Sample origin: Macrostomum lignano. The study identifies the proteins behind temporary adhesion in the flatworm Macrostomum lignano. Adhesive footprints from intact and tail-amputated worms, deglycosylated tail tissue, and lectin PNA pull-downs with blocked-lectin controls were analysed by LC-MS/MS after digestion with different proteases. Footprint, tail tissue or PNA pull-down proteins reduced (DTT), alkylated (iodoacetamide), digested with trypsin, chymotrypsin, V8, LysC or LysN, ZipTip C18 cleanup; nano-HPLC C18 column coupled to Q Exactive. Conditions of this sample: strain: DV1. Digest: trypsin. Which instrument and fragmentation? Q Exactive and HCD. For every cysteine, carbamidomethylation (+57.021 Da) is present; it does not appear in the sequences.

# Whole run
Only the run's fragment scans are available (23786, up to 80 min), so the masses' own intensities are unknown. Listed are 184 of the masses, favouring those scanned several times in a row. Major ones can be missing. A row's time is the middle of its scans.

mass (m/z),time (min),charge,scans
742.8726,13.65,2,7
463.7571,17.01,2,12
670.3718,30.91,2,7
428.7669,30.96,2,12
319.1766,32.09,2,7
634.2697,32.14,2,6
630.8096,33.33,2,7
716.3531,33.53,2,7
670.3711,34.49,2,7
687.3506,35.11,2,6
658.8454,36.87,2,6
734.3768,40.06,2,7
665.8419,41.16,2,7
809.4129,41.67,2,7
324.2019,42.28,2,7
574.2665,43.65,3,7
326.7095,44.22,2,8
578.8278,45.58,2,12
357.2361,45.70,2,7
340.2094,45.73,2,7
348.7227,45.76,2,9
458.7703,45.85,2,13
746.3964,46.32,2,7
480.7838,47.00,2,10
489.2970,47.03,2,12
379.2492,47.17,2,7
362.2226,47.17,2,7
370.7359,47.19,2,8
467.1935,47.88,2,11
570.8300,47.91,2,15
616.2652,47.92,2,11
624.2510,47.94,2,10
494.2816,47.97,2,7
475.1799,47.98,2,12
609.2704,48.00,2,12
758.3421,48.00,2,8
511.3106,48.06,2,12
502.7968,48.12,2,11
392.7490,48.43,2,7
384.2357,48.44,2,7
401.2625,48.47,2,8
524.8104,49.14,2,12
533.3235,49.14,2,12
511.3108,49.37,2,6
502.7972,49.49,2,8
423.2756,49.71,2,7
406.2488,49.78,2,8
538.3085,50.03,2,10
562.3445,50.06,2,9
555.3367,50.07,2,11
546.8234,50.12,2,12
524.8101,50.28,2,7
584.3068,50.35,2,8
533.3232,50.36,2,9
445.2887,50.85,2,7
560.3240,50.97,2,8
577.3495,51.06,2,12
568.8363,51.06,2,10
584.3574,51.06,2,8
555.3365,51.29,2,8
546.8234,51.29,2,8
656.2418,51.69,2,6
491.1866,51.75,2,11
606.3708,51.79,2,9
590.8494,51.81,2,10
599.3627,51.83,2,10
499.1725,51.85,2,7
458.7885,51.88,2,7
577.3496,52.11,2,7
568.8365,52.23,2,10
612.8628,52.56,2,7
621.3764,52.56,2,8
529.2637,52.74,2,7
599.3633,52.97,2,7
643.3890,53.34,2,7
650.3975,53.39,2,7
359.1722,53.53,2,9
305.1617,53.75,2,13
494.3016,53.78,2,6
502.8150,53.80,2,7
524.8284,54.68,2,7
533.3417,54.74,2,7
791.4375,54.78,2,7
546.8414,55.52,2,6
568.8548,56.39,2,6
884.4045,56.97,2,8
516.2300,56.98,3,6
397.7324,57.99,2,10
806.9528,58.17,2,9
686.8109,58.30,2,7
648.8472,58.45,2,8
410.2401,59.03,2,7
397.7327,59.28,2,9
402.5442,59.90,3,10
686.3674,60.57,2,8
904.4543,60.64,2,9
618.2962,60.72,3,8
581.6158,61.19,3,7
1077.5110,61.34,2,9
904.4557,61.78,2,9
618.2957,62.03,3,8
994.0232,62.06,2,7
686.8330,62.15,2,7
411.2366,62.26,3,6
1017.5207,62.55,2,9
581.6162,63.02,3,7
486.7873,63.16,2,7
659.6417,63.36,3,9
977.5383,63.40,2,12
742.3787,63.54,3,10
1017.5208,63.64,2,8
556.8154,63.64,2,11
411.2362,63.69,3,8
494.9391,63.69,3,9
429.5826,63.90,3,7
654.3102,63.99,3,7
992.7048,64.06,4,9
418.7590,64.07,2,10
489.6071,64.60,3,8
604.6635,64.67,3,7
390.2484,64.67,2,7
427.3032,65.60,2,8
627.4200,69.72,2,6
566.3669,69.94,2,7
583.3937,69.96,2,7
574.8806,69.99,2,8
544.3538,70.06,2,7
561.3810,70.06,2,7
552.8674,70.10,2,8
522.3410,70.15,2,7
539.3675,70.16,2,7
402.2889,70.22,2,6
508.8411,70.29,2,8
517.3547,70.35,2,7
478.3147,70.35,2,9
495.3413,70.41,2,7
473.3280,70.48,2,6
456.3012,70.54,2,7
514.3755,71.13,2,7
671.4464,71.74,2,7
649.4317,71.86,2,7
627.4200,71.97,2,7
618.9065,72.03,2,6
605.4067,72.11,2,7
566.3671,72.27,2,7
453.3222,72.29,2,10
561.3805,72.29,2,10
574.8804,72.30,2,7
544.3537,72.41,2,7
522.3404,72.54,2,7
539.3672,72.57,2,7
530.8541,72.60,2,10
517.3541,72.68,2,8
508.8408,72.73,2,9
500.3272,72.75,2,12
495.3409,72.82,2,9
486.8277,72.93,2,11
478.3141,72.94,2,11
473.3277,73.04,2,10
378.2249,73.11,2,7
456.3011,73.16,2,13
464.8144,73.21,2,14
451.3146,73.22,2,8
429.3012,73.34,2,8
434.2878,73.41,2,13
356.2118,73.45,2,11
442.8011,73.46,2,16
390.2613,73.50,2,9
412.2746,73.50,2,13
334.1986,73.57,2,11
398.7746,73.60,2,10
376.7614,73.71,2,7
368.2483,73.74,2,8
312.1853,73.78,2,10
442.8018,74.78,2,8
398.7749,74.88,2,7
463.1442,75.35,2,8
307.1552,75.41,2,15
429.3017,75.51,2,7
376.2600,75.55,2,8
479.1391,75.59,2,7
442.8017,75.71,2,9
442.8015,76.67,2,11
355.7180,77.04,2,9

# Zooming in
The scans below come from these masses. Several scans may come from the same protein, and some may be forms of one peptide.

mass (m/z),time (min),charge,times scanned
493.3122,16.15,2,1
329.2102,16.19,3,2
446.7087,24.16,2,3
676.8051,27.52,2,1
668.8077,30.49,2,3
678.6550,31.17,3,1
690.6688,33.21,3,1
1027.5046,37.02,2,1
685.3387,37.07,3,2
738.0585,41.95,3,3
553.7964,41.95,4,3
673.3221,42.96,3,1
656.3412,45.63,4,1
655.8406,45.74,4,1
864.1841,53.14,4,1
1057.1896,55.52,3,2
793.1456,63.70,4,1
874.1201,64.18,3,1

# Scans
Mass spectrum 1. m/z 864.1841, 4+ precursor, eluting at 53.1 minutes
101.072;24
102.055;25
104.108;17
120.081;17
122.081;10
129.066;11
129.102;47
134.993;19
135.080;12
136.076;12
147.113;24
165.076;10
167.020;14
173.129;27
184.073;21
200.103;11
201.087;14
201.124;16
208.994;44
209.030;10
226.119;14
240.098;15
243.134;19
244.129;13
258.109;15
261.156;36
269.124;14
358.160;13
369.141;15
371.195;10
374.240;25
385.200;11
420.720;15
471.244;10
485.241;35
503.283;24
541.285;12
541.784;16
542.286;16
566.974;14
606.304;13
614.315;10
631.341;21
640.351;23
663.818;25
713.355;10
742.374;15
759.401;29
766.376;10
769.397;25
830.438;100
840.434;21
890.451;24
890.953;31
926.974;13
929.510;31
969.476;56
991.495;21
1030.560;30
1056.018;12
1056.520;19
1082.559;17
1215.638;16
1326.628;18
Fragment assignments:
* 147.113 = y1 +K
* 261.156 = y2 +N
* 374.240 = y3 +L
* 503.283 = y4 +E
* 631.341 = y5 +Q
* 759.401 = y6 +Q
* 830.438 = y7 +A
* 929.510 = y8 +V
* 1030.560 = y9 +T
* 1215.638 = y12 +GGA
* 541.285 = b4
* 640.351 = b5 +V
* 769.397 = b6 +E
* 385.200 = b6^2
* 840.434 = b7 +A
* 420.720 = b7^2
* 969.476 = b8 +E
* 485.241 = b8^2
* 1082.559 = b9 +L
* 541.784 = b9^2
* 606.304 = b10^2 +E
* 1326.628 = b11 +D
* 663.818 = b11^2
* 713.355 = b12^2 +V
* 926.974 = b16^2
* 991.495 = b17^2 +E
* 1056.018 = b18^2 +E
* 129.102 = y1-18
* 244.129 = y2-17
* 614.315 = y5-17
* 742.374 = y6-17
* 371.195 = y6-18^2
* 101.072 = a1
* 129.066 = GA internal
* 173.129 = TV-28 internal
* 200.103 = AQ internal
* 201.087 = EA internal
* 201.124 = TV internal
* 240.098 = EQ-18 internal
* 243.134 = EL internal
* 258.109 = EQ internal
* 358.160 = LED internal
* 102.055 = imm. E
* 542.286 = b9^2 M+1
* 1056.520 = b18^2 M+1
Suggested sequence: QRQQVEAELEDVADKLEEQGGATVAQQELNK - 0.99
From: Paramyosin (A0A1I8JI03)

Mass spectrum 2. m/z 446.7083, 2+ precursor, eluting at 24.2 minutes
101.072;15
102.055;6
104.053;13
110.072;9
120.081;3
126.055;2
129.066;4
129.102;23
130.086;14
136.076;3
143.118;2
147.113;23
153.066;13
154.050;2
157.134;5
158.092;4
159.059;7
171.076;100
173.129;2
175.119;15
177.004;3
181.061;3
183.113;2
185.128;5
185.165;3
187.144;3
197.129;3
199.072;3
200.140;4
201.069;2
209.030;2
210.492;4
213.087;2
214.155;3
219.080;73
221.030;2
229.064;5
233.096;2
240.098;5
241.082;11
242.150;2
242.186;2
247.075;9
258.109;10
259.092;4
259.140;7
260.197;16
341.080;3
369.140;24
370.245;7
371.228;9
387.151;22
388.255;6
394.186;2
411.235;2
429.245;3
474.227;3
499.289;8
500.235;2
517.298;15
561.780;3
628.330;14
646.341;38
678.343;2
Fragment assignments:
* 147.113 = y1 +K
* 260.197 = y2 +I
* 388.255 = y3 +Q
* 517.298 = y4 +E
* 646.341 = y5 +E
* 247.075 = b2 +DM
* 129.102 = y1-18
* 130.086 = y1-17
* 242.186 = y2-18
* 370.245 = y3-18
* 371.228 = y3-17
* 499.289 = y4-18
* 628.330 = y5-18
* 229.064 = b2-18
* 219.080 = a2
* 369.140 = EEQ-18 internal
* 387.151 = EEQ internal
* 500.235 = EEQI internal
* 101.072 = imm. Q
* 102.055 = imm. E
* 104.053 = imm. M
Suggested sequence: DMEEQIK - 0.99
From: Paramyosin (A0A1I8JI03)

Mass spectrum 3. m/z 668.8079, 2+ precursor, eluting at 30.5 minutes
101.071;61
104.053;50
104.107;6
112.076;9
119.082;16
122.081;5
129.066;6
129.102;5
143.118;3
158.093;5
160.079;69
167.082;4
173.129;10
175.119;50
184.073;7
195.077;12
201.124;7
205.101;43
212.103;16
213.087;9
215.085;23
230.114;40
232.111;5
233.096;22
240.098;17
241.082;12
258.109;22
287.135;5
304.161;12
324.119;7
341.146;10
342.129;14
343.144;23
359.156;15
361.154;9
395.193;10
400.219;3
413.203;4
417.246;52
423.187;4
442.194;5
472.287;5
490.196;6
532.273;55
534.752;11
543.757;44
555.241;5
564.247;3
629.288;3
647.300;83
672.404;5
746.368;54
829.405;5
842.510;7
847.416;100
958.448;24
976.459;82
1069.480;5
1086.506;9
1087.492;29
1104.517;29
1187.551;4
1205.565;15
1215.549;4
Fragment assignments:
* 175.119 = y1 +R
* 304.161 = y2 +E
* 417.246 = y3 +L
* 532.273 = y4 +D
* 647.300 = y5 +D
* 746.368 = y6 +V
* 847.416 = y7 +T
* 976.459 = y8 +E
* 1104.517 = y9 +Q
* 1205.565 = y10 +T
* 233.096 = b2 +MT
* 361.154 = b3 +Q
* 490.196 = b4 +E
* 158.093 = y1-17
* 287.135 = y2-17
* 400.219 = y3-17
* 629.288 = y5-18
* 829.405 = y7-18
* 958.448 = y8-18
* 1086.506 = y9-18
* 1087.492 = y9-17
* 543.757 = y9-18^2
* 1187.551 = y10-18
* 215.085 = b2-18
* 343.144 = b3-18
* 205.101 = a2
* 173.129 = TV-28 internal
* 201.124 = TV internal
* 212.103 = TQ-18 internal
* 230.114 = TQ internal
* 240.098 = QE-18 internal
* 258.109 = QE internal
* 341.146 = TQE-18 internal
* 359.156 = TQE internal
* 101.071 = imm. Q
* 104.053 = imm. M
Suggested sequence: MTQETVDDLER - 0.99
From: Paramyosin (A0A1I8JI03)

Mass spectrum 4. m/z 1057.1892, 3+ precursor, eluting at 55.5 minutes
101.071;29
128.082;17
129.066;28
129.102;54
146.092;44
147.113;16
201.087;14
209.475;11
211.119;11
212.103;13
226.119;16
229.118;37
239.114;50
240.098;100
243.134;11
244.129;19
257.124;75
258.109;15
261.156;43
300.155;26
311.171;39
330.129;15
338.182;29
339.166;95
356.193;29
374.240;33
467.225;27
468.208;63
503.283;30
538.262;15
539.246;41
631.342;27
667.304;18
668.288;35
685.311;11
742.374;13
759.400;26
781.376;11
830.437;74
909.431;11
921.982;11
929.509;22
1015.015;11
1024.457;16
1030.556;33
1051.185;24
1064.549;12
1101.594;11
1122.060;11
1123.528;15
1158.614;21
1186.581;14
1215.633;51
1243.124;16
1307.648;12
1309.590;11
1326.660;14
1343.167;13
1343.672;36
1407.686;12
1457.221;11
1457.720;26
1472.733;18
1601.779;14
Compared with scan 1, the neutral mass is about 284.16 Da lighter. Recurring here: that scan's y3, y4, y5, y6, y7, y8, y9 and y12. Moved by the same mass: that scan's b4 to 257.124 (b2 here), b5 to 356.193 (b3 here), b8 to 685.311 (b6 here).
Fragment assignments:
* 147.113 = y1 +K
* 261.156 = y2 +N
* 374.240 = y3 +L
* 503.283 = y4 +E
* 631.342 = y5 +Q
* 759.400 = y6 +Q
* 830.437 = y7 +A
* 929.509 = y8 +V
* 1030.556 = y9 +T
* 1101.594 = y10 +A
* 1158.614 = y11 +G
* 1215.633 = y12 +G
* 1472.733 = y14 +EQ
* 1601.779 = y15 +E
* 921.982 = y17^2 +KL
* 1015.015 = y19^2 +AD
* 1064.549 = y20^2 +V
* 1122.060 = y21^2 +D
* 1186.581 = y22^2 +E
* 1243.124 = y23^2 +L
* 1307.648 = y24^2 +E
* 1343.167 = y25^2 +A
* 1407.686 = y26^2 +E
* 1457.221 = y27^2 +V
* 257.124 = b2 +QQ
* 356.193 = b3 +V
* 685.311 = b6 +EAE
* 129.102 = y1-18
* 244.129 = y2-17
* 742.374 = y6-17
* 1326.660 = y13-17
* 239.114 = b2-18
* 240.098 = b2-17
* 338.182 = b3-18
* 339.166 = b3-17
* 467.225 = b4-18
* 468.208 = b4-17
* 538.262 = b5-18
* 539.246 = b5-17
* 667.304 = b6-18
* 668.288 = b6-17
* 781.376 = b7-17
* 909.431 = b8-18
* 1024.457 = b9-18
* 1123.528 = b10-18
* 1309.590 = b12-18
* 101.071 = a1
* 1051.185 = precursor-18^3
* 129.066 = GA internal
* 201.087 = EA internal
* 229.118 = VE internal
* 243.134 = EL internal
* 258.109 = EQ internal
* 300.155 = VEA internal
* 330.129 = EAE internal
* 1343.672 = y25^2 M+1
* 1457.720 = y27^2 M+1
Suggested sequence: QQVEAELEDVADKLEEQGGATVAQQELNK - 0.99
From: Paramyosin (A0A1I8JI03)

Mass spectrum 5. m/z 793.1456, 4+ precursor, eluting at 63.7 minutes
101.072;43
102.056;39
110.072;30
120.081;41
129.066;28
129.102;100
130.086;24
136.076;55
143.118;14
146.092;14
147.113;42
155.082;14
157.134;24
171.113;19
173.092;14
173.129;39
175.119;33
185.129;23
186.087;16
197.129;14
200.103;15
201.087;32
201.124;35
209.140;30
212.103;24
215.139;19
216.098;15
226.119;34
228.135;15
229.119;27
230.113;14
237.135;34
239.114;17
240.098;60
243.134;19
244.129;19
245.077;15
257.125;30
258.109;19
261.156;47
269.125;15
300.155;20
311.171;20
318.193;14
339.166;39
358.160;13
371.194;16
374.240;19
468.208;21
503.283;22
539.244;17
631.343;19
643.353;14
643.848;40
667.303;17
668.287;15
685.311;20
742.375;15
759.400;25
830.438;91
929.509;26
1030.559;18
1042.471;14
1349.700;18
The same neutral mass as scan 4, at another charge, but 8 min later. Shared peaks include scan 4's y2, y3, y4, y5, y6, y7, y8 and y9.
Fragment assignments:
* 147.113 = y1 +K
* 261.156 = y2 +N
* 374.240 = y3 +L
* 503.283 = y4 +E
* 631.343 = y5 +Q
* 759.400 = y6 +Q
* 830.438 = y7 +A
* 929.509 = y8 +V
* 1030.559 = y9 +T
* 257.125 = b2 +QQ
* 685.311 = b6
* 1042.471 = b9 +LED
* 129.102 = y1-18
* 130.086 = y1-17
* 244.129 = y2-17
* 742.375 = y6-17
* 239.114 = b2-18
* 240.098 = b2-17
* 339.166 = b3-17
* 468.208 = b4-17
* 539.244 = b5-17
* 667.303 = b6-18
* 668.287 = b6-17
* 101.072 = a1
* 186.087 = GGA internal
* 212.103 = GAT-18 internal
* 230.113 = GAT internal
* 300.155 = VEA internal
* 358.160 = LED internal
* 371.194 = QEL internal
* 102.056 = imm. E
Suggested sequence: QQVEAELEDVADKLEEQGGATVAQQELNK - 0.90
From: Paramyosin (A0A1I8JI03)

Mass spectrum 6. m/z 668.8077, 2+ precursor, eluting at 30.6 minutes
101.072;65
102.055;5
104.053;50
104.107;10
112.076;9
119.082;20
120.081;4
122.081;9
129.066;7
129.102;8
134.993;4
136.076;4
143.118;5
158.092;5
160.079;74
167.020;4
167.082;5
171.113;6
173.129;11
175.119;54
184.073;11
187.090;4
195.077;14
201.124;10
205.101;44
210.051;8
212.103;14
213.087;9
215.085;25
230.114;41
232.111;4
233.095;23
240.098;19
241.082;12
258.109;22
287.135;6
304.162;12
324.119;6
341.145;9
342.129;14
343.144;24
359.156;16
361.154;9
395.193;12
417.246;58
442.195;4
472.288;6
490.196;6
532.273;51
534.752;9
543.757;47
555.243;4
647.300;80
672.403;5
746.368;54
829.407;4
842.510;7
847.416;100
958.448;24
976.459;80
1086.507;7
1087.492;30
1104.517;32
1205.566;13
The same precursor as scan 3 and at about the same time. Shared peaks include that scan's y3, y4, y5, y6, y7, y8, y9 and y10.
Fragment assignments:
* 175.119 = y1 +R
* 304.162 = y2 +E
* 417.246 = y3 +L
* 532.273 = y4 +D
* 647.300 = y5 +D
* 746.368 = y6 +V
* 847.416 = y7 +T
* 976.459 = y8 +E
* 1104.517 = y9 +Q
* 1205.566 = y10 +T
* 233.095 = b2 +MT
* 361.154 = b3 +Q
* 490.196 = b4 +E
* 158.092 = y1-17
* 287.135 = y2-17
* 829.407 = y7-18
* 958.448 = y8-18
* 1086.507 = y9-18
* 1087.492 = y9-17
* 543.757 = y9-18^2
* 215.085 = b2-18
* 343.144 = b3-18
* 205.101 = a2
* 173.129 = TV-28 internal
* 201.124 = TV internal
* 212.103 = TQ-18 internal
* 230.114 = TQ internal
* 240.098 = QE-18 internal
* 258.109 = QE internal
* 341.145 = TQE-18 internal
* 359.156 = TQE internal
* 101.072 = imm. Q
* 102.055 = imm. E
* 104.053 = imm. M
Suggested sequence: MTQETVDDLER - 0.99
From: Paramyosin (A0A1I8JI03)

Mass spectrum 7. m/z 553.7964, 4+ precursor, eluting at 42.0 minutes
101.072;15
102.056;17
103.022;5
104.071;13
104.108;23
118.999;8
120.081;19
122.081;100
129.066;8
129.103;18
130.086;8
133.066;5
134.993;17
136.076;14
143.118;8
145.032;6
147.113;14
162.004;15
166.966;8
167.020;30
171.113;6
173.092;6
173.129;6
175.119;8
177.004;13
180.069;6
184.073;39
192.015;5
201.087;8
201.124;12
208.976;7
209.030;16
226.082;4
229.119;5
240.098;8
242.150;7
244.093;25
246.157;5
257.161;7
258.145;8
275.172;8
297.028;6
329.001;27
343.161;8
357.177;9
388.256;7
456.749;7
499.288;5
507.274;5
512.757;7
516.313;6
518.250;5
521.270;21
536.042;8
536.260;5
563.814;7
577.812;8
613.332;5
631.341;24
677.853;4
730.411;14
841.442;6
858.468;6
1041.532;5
Fragment assignments:
* 147.113 = y1 +K
* 275.172 = y2 +Q
* 388.256 = y3 +L
* 516.313 = y4 +Q
* 631.341 = y5 +D
* 730.411 = y6 +V
* 858.468 = y7 +Q
* 129.103 = b2^2 +KK
* 257.161 = b4^2 +QQ
* 456.749 = b8^2
* 1041.532 = b9 +E
* 521.270 = b9^2
* 577.812 = b10^2 +L
* 613.332 = b11^2 +A
* 677.853 = b12^2 +E
* 130.086 = y1-17
* 258.145 = y2-17
* 499.288 = y4-17
* 841.442 = y7-17
* 512.757 = b9-17^2
* 343.161 = VNE internal
* 357.177 = NEL internal
* 101.072 = imm. Q
* 102.056 = imm. E
Suggested sequence: KKQQDAVNELAEQVDQLQK - 0.99
From: Paramyosin (A0A1I8JI03)

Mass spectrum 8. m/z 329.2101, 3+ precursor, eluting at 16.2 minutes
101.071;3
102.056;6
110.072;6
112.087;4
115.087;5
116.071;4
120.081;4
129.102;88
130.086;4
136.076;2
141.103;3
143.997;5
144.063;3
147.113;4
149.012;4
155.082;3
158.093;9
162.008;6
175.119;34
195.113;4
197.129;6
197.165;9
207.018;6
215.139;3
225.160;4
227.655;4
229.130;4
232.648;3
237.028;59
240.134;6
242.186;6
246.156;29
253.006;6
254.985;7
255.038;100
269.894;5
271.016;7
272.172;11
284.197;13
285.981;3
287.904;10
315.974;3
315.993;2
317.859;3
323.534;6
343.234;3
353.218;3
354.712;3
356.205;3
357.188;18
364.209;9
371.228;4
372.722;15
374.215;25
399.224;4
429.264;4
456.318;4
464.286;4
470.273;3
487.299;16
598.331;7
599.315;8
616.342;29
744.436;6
Fragment assignments:
* 175.119 = y1 +R
* 246.156 = y2 +A
* 374.215 = y3 +Q
* 487.299 = y4 +L
* 616.342 = y5 +E
* 744.436 = y6 +K
* 372.722 = y6^2
* 429.264 = y7^2 +I
* 242.186 = b2 +KI
* 158.093 = y1-17
* 229.130 = y2-17
* 356.205 = y3-18
* 357.188 = y3-17
* 470.273 = y4-17
* 598.331 = y5-18
* 599.315 = y5-17
* 364.209 = y6-17^2
* 225.160 = b2-17
* 323.534 = precursor-17^3
* 353.218 = IKE-18 internal
* 371.228 = IKE internal
* 101.071 = imm. Q
* 102.056 = imm. E
* 112.087 = imm. R-17
Suggested sequence: KIKELQAR - 0.99
From: Paramyosin (A0A1I8JI03)

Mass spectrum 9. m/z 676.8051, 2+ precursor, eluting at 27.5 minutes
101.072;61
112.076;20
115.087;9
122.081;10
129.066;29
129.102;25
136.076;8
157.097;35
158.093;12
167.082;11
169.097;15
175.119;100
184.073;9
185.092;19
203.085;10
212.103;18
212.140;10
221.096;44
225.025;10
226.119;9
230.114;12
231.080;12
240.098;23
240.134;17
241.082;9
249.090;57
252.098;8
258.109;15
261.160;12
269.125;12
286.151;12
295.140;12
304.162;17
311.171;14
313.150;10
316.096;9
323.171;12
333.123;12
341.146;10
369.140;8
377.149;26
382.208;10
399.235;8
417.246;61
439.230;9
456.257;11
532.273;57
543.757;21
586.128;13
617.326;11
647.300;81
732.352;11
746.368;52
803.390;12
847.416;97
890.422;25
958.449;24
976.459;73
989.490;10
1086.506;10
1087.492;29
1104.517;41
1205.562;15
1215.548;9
Against scan 3, this peptide measures about 15.99 Da heavier. The peaks in common include scan 3's y3, y4, y5, y6, y7, y8, y9 and y10. Shifted by that mass: that scan's b2 to 249.090, b3 to 377.149.
Fragment assignments:
* 175.119 = y1 +R
* 304.162 = y2 +E
* 417.246 = y3 +L
* 532.273 = y4 +D
* 647.300 = y5 +D
* 746.368 = y6 +V
* 847.416 = y7 +T
* 976.459 = y8 +E
* 1104.517 = y9 +Q
* 1205.562 = y10 +T
* 249.090 = b2 +M[Oxidation]T
* 377.149 = b3 +Q
* 158.093 = y1-17
* 286.151 = y2-18
* 399.235 = y3-18
* 958.449 = y8-18
* 1086.506 = y9-18
* 1087.492 = y9-17
* 543.757 = y9-18^2
* 185.092 = b2-64
* 231.080 = b2-18
* 313.150 = b3-64
* 221.096 = a2
* 212.103 = TQ-18 internal
* 230.114 = TQ internal
* 240.098 = QE-18 internal
* 258.109 = QE internal
* 101.072 = imm. Q
Suggested sequence: M[Oxidation]TQETVDDLER - 0.99
From: Paramyosin (A0A1I8JI03)

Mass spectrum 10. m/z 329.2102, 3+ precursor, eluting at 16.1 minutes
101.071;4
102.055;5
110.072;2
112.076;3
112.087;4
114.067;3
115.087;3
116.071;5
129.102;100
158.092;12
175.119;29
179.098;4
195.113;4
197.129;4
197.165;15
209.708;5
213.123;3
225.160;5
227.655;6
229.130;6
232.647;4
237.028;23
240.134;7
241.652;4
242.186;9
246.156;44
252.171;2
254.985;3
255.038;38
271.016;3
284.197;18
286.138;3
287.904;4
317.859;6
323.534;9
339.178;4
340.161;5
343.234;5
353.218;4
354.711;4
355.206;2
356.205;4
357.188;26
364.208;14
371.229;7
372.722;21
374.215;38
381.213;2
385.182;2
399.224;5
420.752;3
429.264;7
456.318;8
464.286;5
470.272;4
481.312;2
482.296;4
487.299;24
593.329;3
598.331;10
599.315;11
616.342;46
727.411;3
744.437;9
Same precursor as scan 8 and at about the same time. Recurring here: scan 8's y1, y2, y3, y4, y5, y6, y6^2 and y7^2.
Fragment assignments:
* 175.119 = y1 +R
* 246.156 = y2 +A
* 374.215 = y3 +Q
* 487.299 = y4 +L
* 616.342 = y5 +E
* 744.437 = y6 +K
* 372.722 = y6^2
* 429.264 = y7^2 +I
* 242.186 = b2 +KI
* 158.092 = y1-17
* 229.130 = y2-17
* 356.205 = y3-18
* 357.188 = y3-17
* 179.098 = y3-17^2
* 470.272 = y4-17
* 598.331 = y5-18
* 599.315 = y5-17
* 727.411 = y6-17
* 364.208 = y6-17^2
* 420.752 = y7-17^2
* 225.160 = b2-17
* 481.312 = b4-18
* 482.296 = b4-17
* 241.652 = b4-17^2
* 323.534 = precursor-17^3
* 353.218 = IKE-18 internal
* 371.229 = IKE internal
* 101.071 = imm. Q
* 102.055 = imm. E
* 112.087 = imm. R-17
Suggested sequence: KIKELQAR - 0.99
From: Paramyosin (A0A1I8JI03)

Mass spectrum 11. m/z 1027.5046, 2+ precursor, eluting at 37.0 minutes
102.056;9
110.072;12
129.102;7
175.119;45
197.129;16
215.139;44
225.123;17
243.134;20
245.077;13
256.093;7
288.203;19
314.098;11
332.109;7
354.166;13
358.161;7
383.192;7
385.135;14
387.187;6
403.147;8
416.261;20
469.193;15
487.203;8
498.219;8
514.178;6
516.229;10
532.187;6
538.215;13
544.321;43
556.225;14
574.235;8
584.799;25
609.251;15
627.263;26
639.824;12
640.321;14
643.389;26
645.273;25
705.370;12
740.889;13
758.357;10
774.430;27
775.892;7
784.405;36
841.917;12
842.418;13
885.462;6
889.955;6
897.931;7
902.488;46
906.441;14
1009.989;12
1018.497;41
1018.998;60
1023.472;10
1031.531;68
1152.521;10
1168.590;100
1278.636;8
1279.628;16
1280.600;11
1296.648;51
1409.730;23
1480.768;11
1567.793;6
Fragment assignments:
* 175.119 = y1 +R
* 288.203 = y2 +L
* 416.261 = y3 +Q
* 544.321 = y4 +Q
* 643.389 = y5 +V
* 774.430 = y6 +M
* 902.488 = y7 +Q
* 1031.531 = y8 +E
* 1168.590 = y9 +H
* 584.799 = y9^2
* 1296.648 = y10 +Q
* 1409.730 = y11 +L
* 705.370 = y11^2
* 1480.768 = y12 +A
* 740.889 = y12^2
* 1567.793 = y13 +S
* 784.405 = y13^2
* 841.917 = y14^2 +D
* 906.441 = y15^2 +E
* 243.134 = b2 +EI
* 487.203 = b4 +ED
* 574.235 = b5 +S
* 645.273 = b6 +A
* 758.357 = b7 +L
* 1023.472 = b9 +QH
* 1152.521 = b10 +E
* 885.462 = y7-17
* 1278.636 = y10-18
* 1279.628 = y10-17
* 639.824 = y10-18^2
* 775.892 = y13-17^2
* 897.931 = y15-17^2
* 225.123 = b2-18
* 354.166 = b3-18
* 469.193 = b4-18
* 556.225 = b5-18
* 627.263 = b6-18
* 102.056 = a1
* 215.139 = a2
* 1018.497 = precursor-18^2
* 1018.998 = precursor-17^2
* 245.077 = ED internal
* 314.098 = EDS-18 internal
* 332.109 = EDS internal
* 358.161 = IED internal
* 387.187 = DSAL internal
* 403.147 = EDSA internal
* 110.072 = imm. H
* 640.321 = y10-18^2 M+1
* 842.418 = y14^2 M+1
Suggested sequence: EIEDSALQHEQMVQQLR - 0.99
From: Paramyosin (A0A1I8JI03)

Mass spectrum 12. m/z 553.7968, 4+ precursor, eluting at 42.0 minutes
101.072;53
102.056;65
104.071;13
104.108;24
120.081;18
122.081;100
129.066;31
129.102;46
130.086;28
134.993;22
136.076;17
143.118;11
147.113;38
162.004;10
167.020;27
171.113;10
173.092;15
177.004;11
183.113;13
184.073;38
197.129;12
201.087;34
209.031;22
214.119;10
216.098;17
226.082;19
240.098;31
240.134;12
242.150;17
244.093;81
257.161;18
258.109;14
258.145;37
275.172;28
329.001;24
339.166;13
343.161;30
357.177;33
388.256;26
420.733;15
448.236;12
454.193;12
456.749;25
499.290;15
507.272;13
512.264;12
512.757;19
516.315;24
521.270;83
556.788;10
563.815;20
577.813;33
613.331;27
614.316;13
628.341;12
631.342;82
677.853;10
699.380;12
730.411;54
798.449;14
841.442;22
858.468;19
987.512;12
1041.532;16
The same precursor as scan 7 and at about the same time. The peaks in common include that scan's b12^2, y1, y2, y3, y4, y5, y6 and y7.
Fragment assignments:
* 147.113 = y1 +K
* 275.172 = y2 +Q
* 388.256 = y3 +L
* 516.315 = y4 +Q
* 631.342 = y5 +D
* 730.411 = y6 +V
* 858.468 = y7 +Q
* 987.512 = y8 +E
* 129.102 = b2^2 +KK
* 257.161 = b4^2 +QQ
* 628.341 = b5 +D
* 699.380 = b6 +A
* 798.449 = b7 +V
* 456.749 = b8^2 +N
* 1041.532 = b9 +E
* 521.270 = b9^2
* 577.813 = b10^2 +L
* 613.331 = b11^2 +A
* 677.853 = b12^2 +E
* 130.086 = y1-17
* 258.145 = y2-17
* 499.290 = y4-17
* 614.316 = y5-17
* 841.442 = y7-17
* 420.733 = y7-18^2
* 448.236 = b8-17^2
* 512.264 = b9-18^2
* 512.757 = b9-17^2
* 143.118 = AV-28 internal
* 171.113 = AV internal
* 173.092 = AE-28 internal
* 201.087 = AE internal
* 214.119 = VN internal
* 216.098 = QD-28 internal
* 240.098 = EQ-18 internal
* 242.150 = QL internal
* 244.093 = QD internal
* 258.109 = EQ internal
* 339.166 = NEL-18 internal
* 343.161 = VNE internal
* 357.177 = NEL internal
* 101.072 = imm. Q
* 102.056 = imm. E
Suggested sequence: KKQQDAVNELAEQVDQLQK - 0.99
From: Paramyosin (A0A1I8JI03)

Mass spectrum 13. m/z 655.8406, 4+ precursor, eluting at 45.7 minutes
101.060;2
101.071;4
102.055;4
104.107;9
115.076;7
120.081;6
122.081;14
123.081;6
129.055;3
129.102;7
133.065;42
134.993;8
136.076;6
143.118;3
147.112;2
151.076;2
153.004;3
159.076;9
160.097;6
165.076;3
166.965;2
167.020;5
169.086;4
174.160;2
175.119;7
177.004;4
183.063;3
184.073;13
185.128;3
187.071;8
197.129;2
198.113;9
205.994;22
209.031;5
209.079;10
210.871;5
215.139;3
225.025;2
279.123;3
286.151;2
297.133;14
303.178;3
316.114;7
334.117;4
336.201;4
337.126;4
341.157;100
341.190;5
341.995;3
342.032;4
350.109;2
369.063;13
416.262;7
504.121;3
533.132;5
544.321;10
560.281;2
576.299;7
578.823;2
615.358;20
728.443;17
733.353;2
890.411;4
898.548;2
Fragment assignments:
* 175.119 = y1 +R
* 303.178 = y2 +Q
* 416.262 = y3 +L
* 544.321 = y4 +Q
* 615.358 = y5 +A
* 728.443 = y6 +I
* 898.548 = y8 +GI
* 187.071 = b2 +DA
* 316.114 = b3 +E
* 733.353 = b13^2
* 890.411 = b16^2 +EQG
* 286.151 = y2-17
* 159.076 = a2
* 101.071 = imm. Q
* 102.055 = imm. E
Suggested sequence: DAELNSLHNKVEDEQGIIAQLQR - 0.99
From: Paramyosin (A0A1I8JI03)

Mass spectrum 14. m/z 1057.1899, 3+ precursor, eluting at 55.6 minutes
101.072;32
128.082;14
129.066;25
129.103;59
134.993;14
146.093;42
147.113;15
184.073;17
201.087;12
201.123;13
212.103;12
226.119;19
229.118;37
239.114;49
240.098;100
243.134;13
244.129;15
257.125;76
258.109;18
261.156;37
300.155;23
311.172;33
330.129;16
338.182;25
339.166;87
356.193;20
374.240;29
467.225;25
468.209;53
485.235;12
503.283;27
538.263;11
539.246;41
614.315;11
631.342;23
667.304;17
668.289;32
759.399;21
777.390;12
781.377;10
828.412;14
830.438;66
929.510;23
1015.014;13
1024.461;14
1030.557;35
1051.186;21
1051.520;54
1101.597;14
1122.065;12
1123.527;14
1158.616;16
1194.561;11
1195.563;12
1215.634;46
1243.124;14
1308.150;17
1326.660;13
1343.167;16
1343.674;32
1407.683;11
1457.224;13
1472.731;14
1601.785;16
The same precursor as scan 4 and at about the same time. The peaks in common include scan 4's y14, y15, y19^2, y21^2, y23^2, y25^2, y26^2 and y27^2.
Fragment assignments:
* 147.113 = y1 +K
* 261.156 = y2 +N
* 374.240 = y3 +L
* 503.283 = y4 +E
* 631.342 = y5 +Q
* 759.399 = y6 +Q
* 830.438 = y7 +A
* 929.510 = y8 +V
* 1030.557 = y9 +T
* 1101.597 = y10 +A
* 1158.616 = y11 +G
* 1215.634 = y12 +G
* 1472.731 = y14 +EQ
* 1601.785 = y15 +E
* 1015.014 = y19^2
* 1122.065 = y21^2 +DV
* 1243.124 = y23^2 +LE
* 1343.167 = y25^2 +AE
* 1407.683 = y26^2 +E
* 1457.224 = y27^2 +V
* 257.125 = b2 +QQ
* 356.193 = b3 +V
* 485.235 = b4 +E
* 129.103 = y1-18
* 244.129 = y2-17
* 614.315 = y5-17
* 1326.660 = y13-17
* 239.114 = b2-18
* 240.098 = b2-17
* 338.182 = b3-18
* 339.166 = b3-17
* 467.225 = b4-18
* 468.209 = b4-17
* 538.263 = b5-18
* 539.246 = b5-17
* 667.304 = b6-18
* 668.289 = b6-17
* 781.377 = b7-17
* 1024.461 = b9-18
* 1123.527 = b10-18
* 1194.561 = b11-18
* 101.072 = a1
* 1051.186 = precursor-18^3
* 1051.520 = precursor-17^3
* 129.066 = GA internal
* 201.087 = EA internal
* 201.123 = TV internal
* 229.118 = VE internal
* 243.134 = EL internal
* 258.109 = EQ internal
* 300.155 = VEA internal
* 330.129 = EAE internal
* 1195.563 = b11-18 M+1
* 1343.674 = y25^2 M+1
Suggested sequence: QQVEAELEDVADKLEEQGGATVAQQELNK - 0.99
From: Paramyosin (A0A1I8JI03)

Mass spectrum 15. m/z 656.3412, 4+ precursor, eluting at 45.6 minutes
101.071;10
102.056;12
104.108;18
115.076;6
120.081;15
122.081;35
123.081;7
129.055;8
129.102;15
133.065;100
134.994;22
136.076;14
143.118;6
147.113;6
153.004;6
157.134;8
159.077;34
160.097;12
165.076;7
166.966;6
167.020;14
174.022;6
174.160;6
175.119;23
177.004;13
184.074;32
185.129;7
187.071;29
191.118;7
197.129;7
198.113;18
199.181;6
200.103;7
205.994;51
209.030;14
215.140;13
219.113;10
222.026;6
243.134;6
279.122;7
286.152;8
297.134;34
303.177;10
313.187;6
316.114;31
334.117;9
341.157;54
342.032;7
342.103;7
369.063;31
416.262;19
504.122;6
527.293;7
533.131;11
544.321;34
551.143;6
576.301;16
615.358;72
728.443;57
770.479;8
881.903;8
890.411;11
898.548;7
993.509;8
Fragment assignments:
* 175.119 = y1 +R
* 303.177 = y2 +Q
* 416.262 = y3 +L
* 544.321 = y4 +Q
* 615.358 = y5 +A
* 728.443 = y6 +I
* 898.548 = y8 +GI
* 187.071 = b2 +DA
* 316.114 = b3 +E
* 890.411 = b16^2
* 286.152 = y2-17
* 527.293 = y4-17
* 881.903 = b16-17^2
* 159.077 = a2
* 313.187 = IAQ internal
* 101.071 = imm. Q
* 102.056 = imm. E
Suggested sequence: DAELNSLHNKVEDEQGIIAQLQR via the M+2 peak - 0.90
From: Paramyosin (A0A1I8JI03)

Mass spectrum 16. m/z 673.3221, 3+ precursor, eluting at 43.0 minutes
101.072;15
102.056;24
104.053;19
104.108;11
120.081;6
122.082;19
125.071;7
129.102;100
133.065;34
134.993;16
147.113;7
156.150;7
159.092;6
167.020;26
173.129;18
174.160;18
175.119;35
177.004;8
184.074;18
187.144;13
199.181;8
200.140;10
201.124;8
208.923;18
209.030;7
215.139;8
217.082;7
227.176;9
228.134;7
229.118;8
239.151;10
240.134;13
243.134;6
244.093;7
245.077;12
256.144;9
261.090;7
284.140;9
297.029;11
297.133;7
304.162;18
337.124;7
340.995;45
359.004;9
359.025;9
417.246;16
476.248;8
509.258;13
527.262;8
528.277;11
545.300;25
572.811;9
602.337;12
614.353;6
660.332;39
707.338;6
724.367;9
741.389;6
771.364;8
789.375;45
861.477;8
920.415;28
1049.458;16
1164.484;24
Fragment assignments:
* 175.119 = y1 +R
* 304.162 = y2 +E
* 417.246 = y3 +L
* 545.300 = y4 +Q
* 660.332 = y5 +D
* 789.375 = y6 +E
* 920.415 = y7 +M
* 1049.458 = y8 +E
* 1164.484 = y9 +D
* 741.389 = b6
* 528.277 = y4-17
* 771.364 = y6-18
* 239.151 = b2-18
* 240.134 = b2-17
* 120.081 = b2-18^2
* 724.367 = b6-17
* 476.248 = b8-18^2
* 101.072 = a1
* 102.056 = imm. E
* 104.053 = imm. M
Suggested sequence: QKLEQNLDEMEDQLER - 0.99
From: Paramyosin (A0A1I8JI03)

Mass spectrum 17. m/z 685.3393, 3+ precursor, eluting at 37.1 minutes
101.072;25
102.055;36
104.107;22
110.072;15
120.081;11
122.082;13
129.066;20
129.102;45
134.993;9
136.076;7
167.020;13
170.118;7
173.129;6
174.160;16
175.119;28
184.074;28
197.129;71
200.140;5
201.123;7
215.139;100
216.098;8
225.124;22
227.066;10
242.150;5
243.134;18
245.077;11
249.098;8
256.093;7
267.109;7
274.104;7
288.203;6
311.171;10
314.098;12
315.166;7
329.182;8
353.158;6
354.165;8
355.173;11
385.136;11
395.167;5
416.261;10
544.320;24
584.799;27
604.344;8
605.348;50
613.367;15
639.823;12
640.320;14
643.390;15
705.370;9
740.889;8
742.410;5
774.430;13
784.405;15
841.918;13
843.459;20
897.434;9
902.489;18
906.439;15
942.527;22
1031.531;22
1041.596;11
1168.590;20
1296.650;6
Same neutral mass as scan 11, in a different charge state and at about the same time. The peaks in common include scan 11's y9, y9^2, y10, y11^2, y12^2, y13^2, y14^2 and y15^2.
Fragment assignments:
* 175.119 = y1 +R
* 288.203 = y2 +L
* 416.261 = y3 +Q
* 544.320 = y4 +Q
* 643.390 = y5 +V
* 774.430 = y6 +M
* 902.489 = y7 +Q
* 1031.531 = y8 +E
* 1168.590 = y9 +H
* 584.799 = y9^2
* 1296.650 = y10 +Q
* 705.370 = y11^2 +L
* 740.889 = y12^2 +A
* 784.405 = y13^2 +S
* 841.918 = y14^2 +D
* 906.439 = y15^2 +E
* 243.134 = b2 +EI
* 639.823 = y10-18^2
* 640.320 = y10-17^2
* 897.434 = y15-18^2
* 225.124 = b2-18
* 354.165 = b3-18
* 102.055 = a1
* 215.139 = a2
* 227.066 = ED-18 internal
* 242.150 = LQ internal
* 245.077 = ED internal
* 249.098 = HE-18 internal
* 256.093 = DSA-18 internal
* 267.109 = HE internal
* 274.104 = DSA internal
* 395.167 = QHE internal
* 101.072 = imm. Q
* 110.072 = imm. H
Suggested sequence: EIEDSALQHEQMVQQLR - 0.99
From: Paramyosin (A0A1I8JI03)

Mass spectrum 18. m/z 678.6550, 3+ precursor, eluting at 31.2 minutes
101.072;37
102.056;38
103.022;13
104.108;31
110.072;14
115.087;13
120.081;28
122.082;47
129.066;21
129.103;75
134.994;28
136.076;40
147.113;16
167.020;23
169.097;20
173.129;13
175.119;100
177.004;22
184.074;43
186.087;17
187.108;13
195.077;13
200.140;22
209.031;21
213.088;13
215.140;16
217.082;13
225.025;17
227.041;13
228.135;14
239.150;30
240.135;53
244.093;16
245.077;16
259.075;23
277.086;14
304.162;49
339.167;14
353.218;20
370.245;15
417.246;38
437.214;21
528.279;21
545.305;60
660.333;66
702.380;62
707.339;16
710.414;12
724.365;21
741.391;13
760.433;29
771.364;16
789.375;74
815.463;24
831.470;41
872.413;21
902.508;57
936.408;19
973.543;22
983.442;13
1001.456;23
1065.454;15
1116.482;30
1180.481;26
Against scan 16, the neutral mass is about 16.00 Da heavier. Recurring here: that scan's b6, y1, y2, y3, y4, y5 and y6. Shifted by that mass: scan 16's y7 to 936.408, y8 to 1065.454, y9 to 1180.481.
Fragment assignments:
* 175.119 = y1 +R
* 304.162 = y2 +E
* 417.246 = y3 +L
* 545.305 = y4 +Q
* 660.333 = y5 +D
* 789.375 = y6 +E
* 936.408 = y7 +M[Oxidation]
* 1065.454 = y8 +E
* 1180.481 = y9 +D
* 370.245 = b3 +QKL
* 741.391 = b6 +EQN
* 528.279 = y4-17
* 771.364 = y6-18
* 872.413 = y7-64
* 1001.456 = y8-64
* 1116.482 = y9-64
* 239.150 = b2-18
* 240.135 = b2-17
* 120.081 = b2-18^2
* 353.218 = b3-17
* 724.365 = b6-17
* 101.072 = a1
* 102.056 = imm. E
Suggested sequence: QKLEQNLDEM[Oxidation]EDQLER - 0.99
From: Paramyosin (A0A1I8JI03)

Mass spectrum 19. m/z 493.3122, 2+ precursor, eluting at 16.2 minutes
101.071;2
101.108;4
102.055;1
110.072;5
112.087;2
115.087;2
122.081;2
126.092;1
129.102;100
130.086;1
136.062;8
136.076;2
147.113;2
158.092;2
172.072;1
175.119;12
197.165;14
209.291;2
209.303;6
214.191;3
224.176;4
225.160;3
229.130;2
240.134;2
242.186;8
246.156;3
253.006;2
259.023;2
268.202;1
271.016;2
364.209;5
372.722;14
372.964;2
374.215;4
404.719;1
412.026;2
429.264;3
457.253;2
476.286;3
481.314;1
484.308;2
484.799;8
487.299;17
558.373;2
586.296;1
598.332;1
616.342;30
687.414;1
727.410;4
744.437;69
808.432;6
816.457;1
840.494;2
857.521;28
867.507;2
The same neutral mass as scan 10, in a different charge state and at about the same time. Recurring here: scan 10's y1, y2, y3, y4, y5, y6, y6^2 and y7^2.
Fragment assignments:
* 175.119 = y1 +R
* 246.156 = y2 +A
* 374.215 = y3 +Q
* 487.299 = y4 +L
* 616.342 = y5 +E
* 744.437 = y6 +K
* 372.722 = y6^2
* 857.521 = y7 +I
* 429.264 = y7^2
* 242.186 = b2 +KI
* 158.092 = y1-17
* 229.130 = y2-17
* 598.332 = y5-18
* 727.410 = y6-17
* 364.209 = y6-17^2
* 840.494 = y7-17
* 224.176 = b2-18
* 225.160 = b2-17
* 481.314 = b4-18
* 101.108 = a1
* 214.191 = a2
* 484.308 = precursor-18^2
* 484.799 = precursor-17^2
* 101.071 = imm. Q
* 102.055 = imm. E
* 112.087 = imm. R-17
Suggested sequence: KIKELQAR - 0.99
From: Paramyosin (A0A1I8JI03)

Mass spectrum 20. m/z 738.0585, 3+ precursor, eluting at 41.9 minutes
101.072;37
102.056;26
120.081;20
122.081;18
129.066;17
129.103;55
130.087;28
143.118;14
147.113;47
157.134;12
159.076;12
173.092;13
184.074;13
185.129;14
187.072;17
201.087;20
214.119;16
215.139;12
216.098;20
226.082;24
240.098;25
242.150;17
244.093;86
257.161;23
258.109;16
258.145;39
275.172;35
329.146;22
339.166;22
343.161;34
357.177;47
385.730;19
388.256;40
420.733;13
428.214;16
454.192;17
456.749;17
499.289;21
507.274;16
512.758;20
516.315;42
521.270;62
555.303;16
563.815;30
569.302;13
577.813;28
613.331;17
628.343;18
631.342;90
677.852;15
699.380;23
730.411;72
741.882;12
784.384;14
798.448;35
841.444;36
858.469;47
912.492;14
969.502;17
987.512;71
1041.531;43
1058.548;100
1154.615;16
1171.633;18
The same neutral mass as scan 7, at another charge and at about the same time. Shared peaks include that scan's b12^2, y1, y2, y3, y4, y5, y6 and y7.
Fragment assignments:
* 147.113 = y1 +K
* 275.172 = y2 +Q
* 388.256 = y3 +L
* 516.315 = y4 +Q
* 631.342 = y5 +D
* 730.411 = y6 +V
* 858.469 = y7 +Q
* 987.512 = y8 +E
* 1058.548 = y9 +A
* 1171.633 = y10 +L
* 129.103 = b2^2 +KK
* 257.161 = b4^2 +QQ
* 628.343 = b5 +D
* 699.380 = b6 +A
* 798.448 = b7 +V
* 912.492 = b8 +N
* 456.749 = b8^2
* 1041.531 = b9 +E
* 521.270 = b9^2
* 1154.615 = b10 +L
* 577.813 = b10^2
* 613.331 = b11^2 +A
* 677.852 = b12^2 +E
* 741.882 = b13^2 +Q
* 969.502 = b17^2
* 130.087 = y1-17
* 258.145 = y2-17
* 499.289 = y4-17
* 841.444 = y7-17
* 420.733 = y7-18^2
* 512.758 = b9-17^2
* 569.302 = b10-17^2
* 157.134 = LA-28 internal
* 159.076 = DA-28 internal
* 173.092 = AE-28 internal
* 185.129 = LA internal
* 187.072 = DA internal
* 201.087 = AE internal
* 214.119 = VN internal
* 216.098 = QD-28 internal
* 240.098 = EQ-18 internal
* 242.150 = QL internal
* 244.093 = QD internal
* 258.109 = EQ internal
* 329.146 = AEQ internal
* 339.166 = NEL-18 internal
* 343.161 = VNE internal
* 357.177 = NEL internal
* 428.214 = NELA internal
* 101.072 = imm. Q
* 102.056 = imm. E
Suggested sequence: KKQQDAVNELAEQVDQLQK - 0.99
From: Paramyosin (A0A1I8JI03)

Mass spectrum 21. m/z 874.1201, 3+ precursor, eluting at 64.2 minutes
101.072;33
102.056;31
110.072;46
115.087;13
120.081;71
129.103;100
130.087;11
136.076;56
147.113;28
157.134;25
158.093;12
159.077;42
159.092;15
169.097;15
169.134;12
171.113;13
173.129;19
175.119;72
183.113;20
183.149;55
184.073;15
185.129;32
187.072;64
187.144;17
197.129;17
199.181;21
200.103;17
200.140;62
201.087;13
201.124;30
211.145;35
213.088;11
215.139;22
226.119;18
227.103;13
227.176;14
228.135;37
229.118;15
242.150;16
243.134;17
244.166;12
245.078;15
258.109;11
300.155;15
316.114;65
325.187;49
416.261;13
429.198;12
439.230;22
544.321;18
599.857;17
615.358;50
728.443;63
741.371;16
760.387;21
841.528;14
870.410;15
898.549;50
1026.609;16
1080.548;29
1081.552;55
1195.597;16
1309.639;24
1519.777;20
The same neutral mass as scan 13, at another charge, but 18 min later. The peaks in common include scan 13's b2, b3, y1, y3, y4, y5, y6 and y8.
Fragment assignments:
* 175.119 = y1 +R
* 416.261 = y3 +LQ
* 544.321 = y4 +Q
* 615.358 = y5 +A
* 728.443 = y6 +I
* 841.528 = y7 +I
* 898.549 = y8 +G
* 1026.609 = y9 +Q
* 187.072 = b2 +DA
* 316.114 = b3 +E
* 429.198 = b4 +L
* 158.093 = y1-17
* 159.077 = a2
* 101.072 = imm. Q
* 102.056 = imm. E
* 110.072 = imm. H
Suggested sequence: DAELNSLHNKVEDEQGIIAQLQR - 0.99
From: Paramyosin (A0A1I8JI03)

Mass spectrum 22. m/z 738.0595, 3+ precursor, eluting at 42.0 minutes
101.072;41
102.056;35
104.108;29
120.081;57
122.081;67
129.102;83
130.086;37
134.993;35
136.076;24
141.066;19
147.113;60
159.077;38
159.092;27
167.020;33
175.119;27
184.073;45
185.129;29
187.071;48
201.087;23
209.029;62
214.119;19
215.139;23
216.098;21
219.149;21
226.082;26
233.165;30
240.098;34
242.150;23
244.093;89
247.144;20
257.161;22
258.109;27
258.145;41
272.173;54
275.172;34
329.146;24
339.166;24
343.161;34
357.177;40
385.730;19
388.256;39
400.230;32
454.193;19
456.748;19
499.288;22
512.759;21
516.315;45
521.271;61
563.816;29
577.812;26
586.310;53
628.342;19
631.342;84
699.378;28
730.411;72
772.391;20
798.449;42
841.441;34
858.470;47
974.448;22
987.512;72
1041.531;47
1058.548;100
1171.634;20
The same neutral mass as scan 7, at another charge and at about the same time. Recurring here: scan 7's b10^2, y1, y2, y3, y4, y5, y6 and y7.
Fragment assignments:
* 147.113 = y1 +K
* 275.172 = y2 +Q
* 388.256 = y3 +L
* 516.315 = y4 +Q
* 631.342 = y5 +D
* 730.411 = y6 +V
* 858.470 = y7 +Q
* 987.512 = y8 +E
* 1058.548 = y9 +A
* 1171.634 = y10 +L
* 129.102 = b2^2 +KK
* 257.161 = b4^2 +QQ
* 628.342 = b5 +D
* 699.378 = b6 +A
* 798.449 = b7 +V
* 456.748 = b8^2 +N
* 1041.531 = b9 +E
* 521.271 = b9^2
* 577.812 = b10^2 +L
* 130.086 = y1-17
* 258.145 = y2-17
* 499.288 = y4-17
* 841.441 = y7-17
* 512.759 = b9-17^2
* 159.077 = DA-28 internal
* 185.129 = LA internal
* 187.071 = DA internal
* 201.087 = AE internal
* 214.119 = VN internal
* 216.098 = QD-28 internal
* 240.098 = EQ-18 internal
* 242.150 = QL internal
* 244.093 = QD internal
* 258.109 = EQ internal
* 329.146 = AEQ internal
* 339.166 = NEL-18 internal
* 343.161 = VNE internal
* 357.177 = NEL internal
* 101.072 = imm. Q
* 102.056 = imm. E
Suggested sequence: KKQQDAVNELAEQVDQLQK - 0.99
From: Paramyosin (A0A1I8JI03)

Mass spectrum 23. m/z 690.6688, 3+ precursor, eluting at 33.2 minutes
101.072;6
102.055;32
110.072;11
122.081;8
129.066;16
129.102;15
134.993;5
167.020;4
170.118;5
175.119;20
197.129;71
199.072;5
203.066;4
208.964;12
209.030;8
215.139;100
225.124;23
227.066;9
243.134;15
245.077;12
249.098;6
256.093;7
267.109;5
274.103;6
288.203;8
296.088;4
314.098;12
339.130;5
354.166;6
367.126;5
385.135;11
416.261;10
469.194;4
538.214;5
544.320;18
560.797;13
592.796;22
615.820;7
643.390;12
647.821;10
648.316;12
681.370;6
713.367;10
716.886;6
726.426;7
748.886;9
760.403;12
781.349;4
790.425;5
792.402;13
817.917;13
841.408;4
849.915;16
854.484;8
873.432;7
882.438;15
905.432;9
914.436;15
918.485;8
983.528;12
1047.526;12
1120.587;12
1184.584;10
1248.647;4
Relative to scan 17, the neutral mass is about 15.99 Da heavier. Recurring here: scan 17's b2, y1, y2, y3, y4 and y5. Moved by the same mass, divided by the ion's charge: that scan's y6 to 790.425, y7 to 918.485, y8 to 1047.526, y9 to 1184.584, y9^2 to 592.796.
Fragment assignments:
* 175.119 = y1 +R
* 288.203 = y2 +L
* 416.261 = y3 +Q
* 544.320 = y4 +Q
* 643.390 = y5 +V
* 790.425 = y6 +M[Oxidation]
* 918.485 = y7 +Q
* 1047.526 = y8 +E
* 1184.584 = y9 +H
* 592.796 = y9^2
* 713.367 = y11^2 +LQ
* 748.886 = y12^2 +A
* 792.402 = y13^2 +S
* 849.915 = y14^2 +D
* 914.436 = y15^2 +E
* 243.134 = b2 +EI
* 726.426 = y6-64
* 854.484 = y7-64
* 983.528 = y8-64
* 1120.587 = y9-64
* 560.797 = y9-64^2
* 1248.647 = y10-64
* 647.821 = y10-18^2
* 648.316 = y10-17^2
* 681.370 = y11-64^2
* 716.886 = y12-64^2
* 760.403 = y13-64^2
* 817.917 = y14-64^2
* 841.408 = y14-17^2
* 882.438 = y15-64^2
* 905.432 = y15-18^2
* 225.124 = b2-18
* 354.166 = b3-18
* 469.194 = b4-18
* 102.055 = a1
* 215.139 = a2
* 203.066 = DS internal
* 227.066 = ED-18 internal
* 245.077 = ED internal
* 249.098 = HE-18 internal
* 256.093 = DSA-18 internal
* 267.109 = HE internal
* 274.103 = DSA internal
* 101.072 = imm. Q
* 110.072 = imm. H
Suggested sequence: EIEDSALQHEQM[Oxidation]VQQLR - 0.99
From: Paramyosin (A0A1I8JI03)

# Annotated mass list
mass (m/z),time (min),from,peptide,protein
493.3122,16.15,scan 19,KIKELQAR,Paramyosin (A0A1I8JI03)
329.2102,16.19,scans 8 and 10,KIKELQAR,Paramyosin (A0A1I8JI03)
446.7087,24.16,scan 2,DMEEQIK,Paramyosin (A0A1I8JI03)
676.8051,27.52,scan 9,M[Oxidation]TQETVDDLER,Paramyosin (A0A1I8JI03)
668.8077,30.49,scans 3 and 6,MTQETVDDLER,Paramyosin (A0A1I8JI03)
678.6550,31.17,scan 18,QKLEQNLDEM[Oxidation]EDQLER,Paramyosin (A0A1I8JI03)
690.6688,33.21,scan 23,EIEDSALQHEQM[Oxidation]VQQLR,Paramyosin (A0A1I8JI03)
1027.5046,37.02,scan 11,EIEDSALQHEQMVQQLR,Paramyosin (A0A1I8JI03)
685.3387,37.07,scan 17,EIEDSALQHEQMVQQLR,Paramyosin (A0A1I8JI03)
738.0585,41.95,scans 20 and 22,KKQQDAVNELAEQVDQLQK,Paramyosin (A0A1I8JI03)
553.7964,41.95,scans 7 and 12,KKQQDAVNELAEQVDQLQK,Paramyosin (A0A1I8JI03)
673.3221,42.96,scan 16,QKLEQNLDEMEDQLER,Paramyosin (A0A1I8JI03)
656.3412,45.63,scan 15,DAELNSLHNKVEDEQGIIAQLQR via the M+2 peak,Paramyosin (A0A1I8JI03)
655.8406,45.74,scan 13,DAELNSLHNKVEDEQGIIAQLQR,Paramyosin (A0A1I8JI03)
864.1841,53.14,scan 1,QRQQVEAELEDVADKLEEQGGATVAQQELNK,Paramyosin (A0A1I8JI03)
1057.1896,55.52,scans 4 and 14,QQVEAELEDVADKLEEQGGATVAQQELNK,Paramyosin (A0A1I8JI03)
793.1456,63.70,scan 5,QQVEAELEDVADKLEEQGGATVAQQELNK,Paramyosin (A0A1I8JI03)
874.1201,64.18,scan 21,DAELNSLHNKVEDEQGIIAQLQR,Paramyosin (A0A1I8JI03)

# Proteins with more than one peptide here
- Scans 1, 2, 3, 4, 5, 6, 7, 8, 9, 10, 11, 12, 13, 14, 15, 16, 17, 18, 19, 20, 21, 22 and 23: 9 peptides of Paramyosin (A0A1I8JI03). These scans cover residues 1051-1066, 1087-1097, 1101-1107, 1110-1140, 1161-1191 and 1203-1238 of its 1988 residues.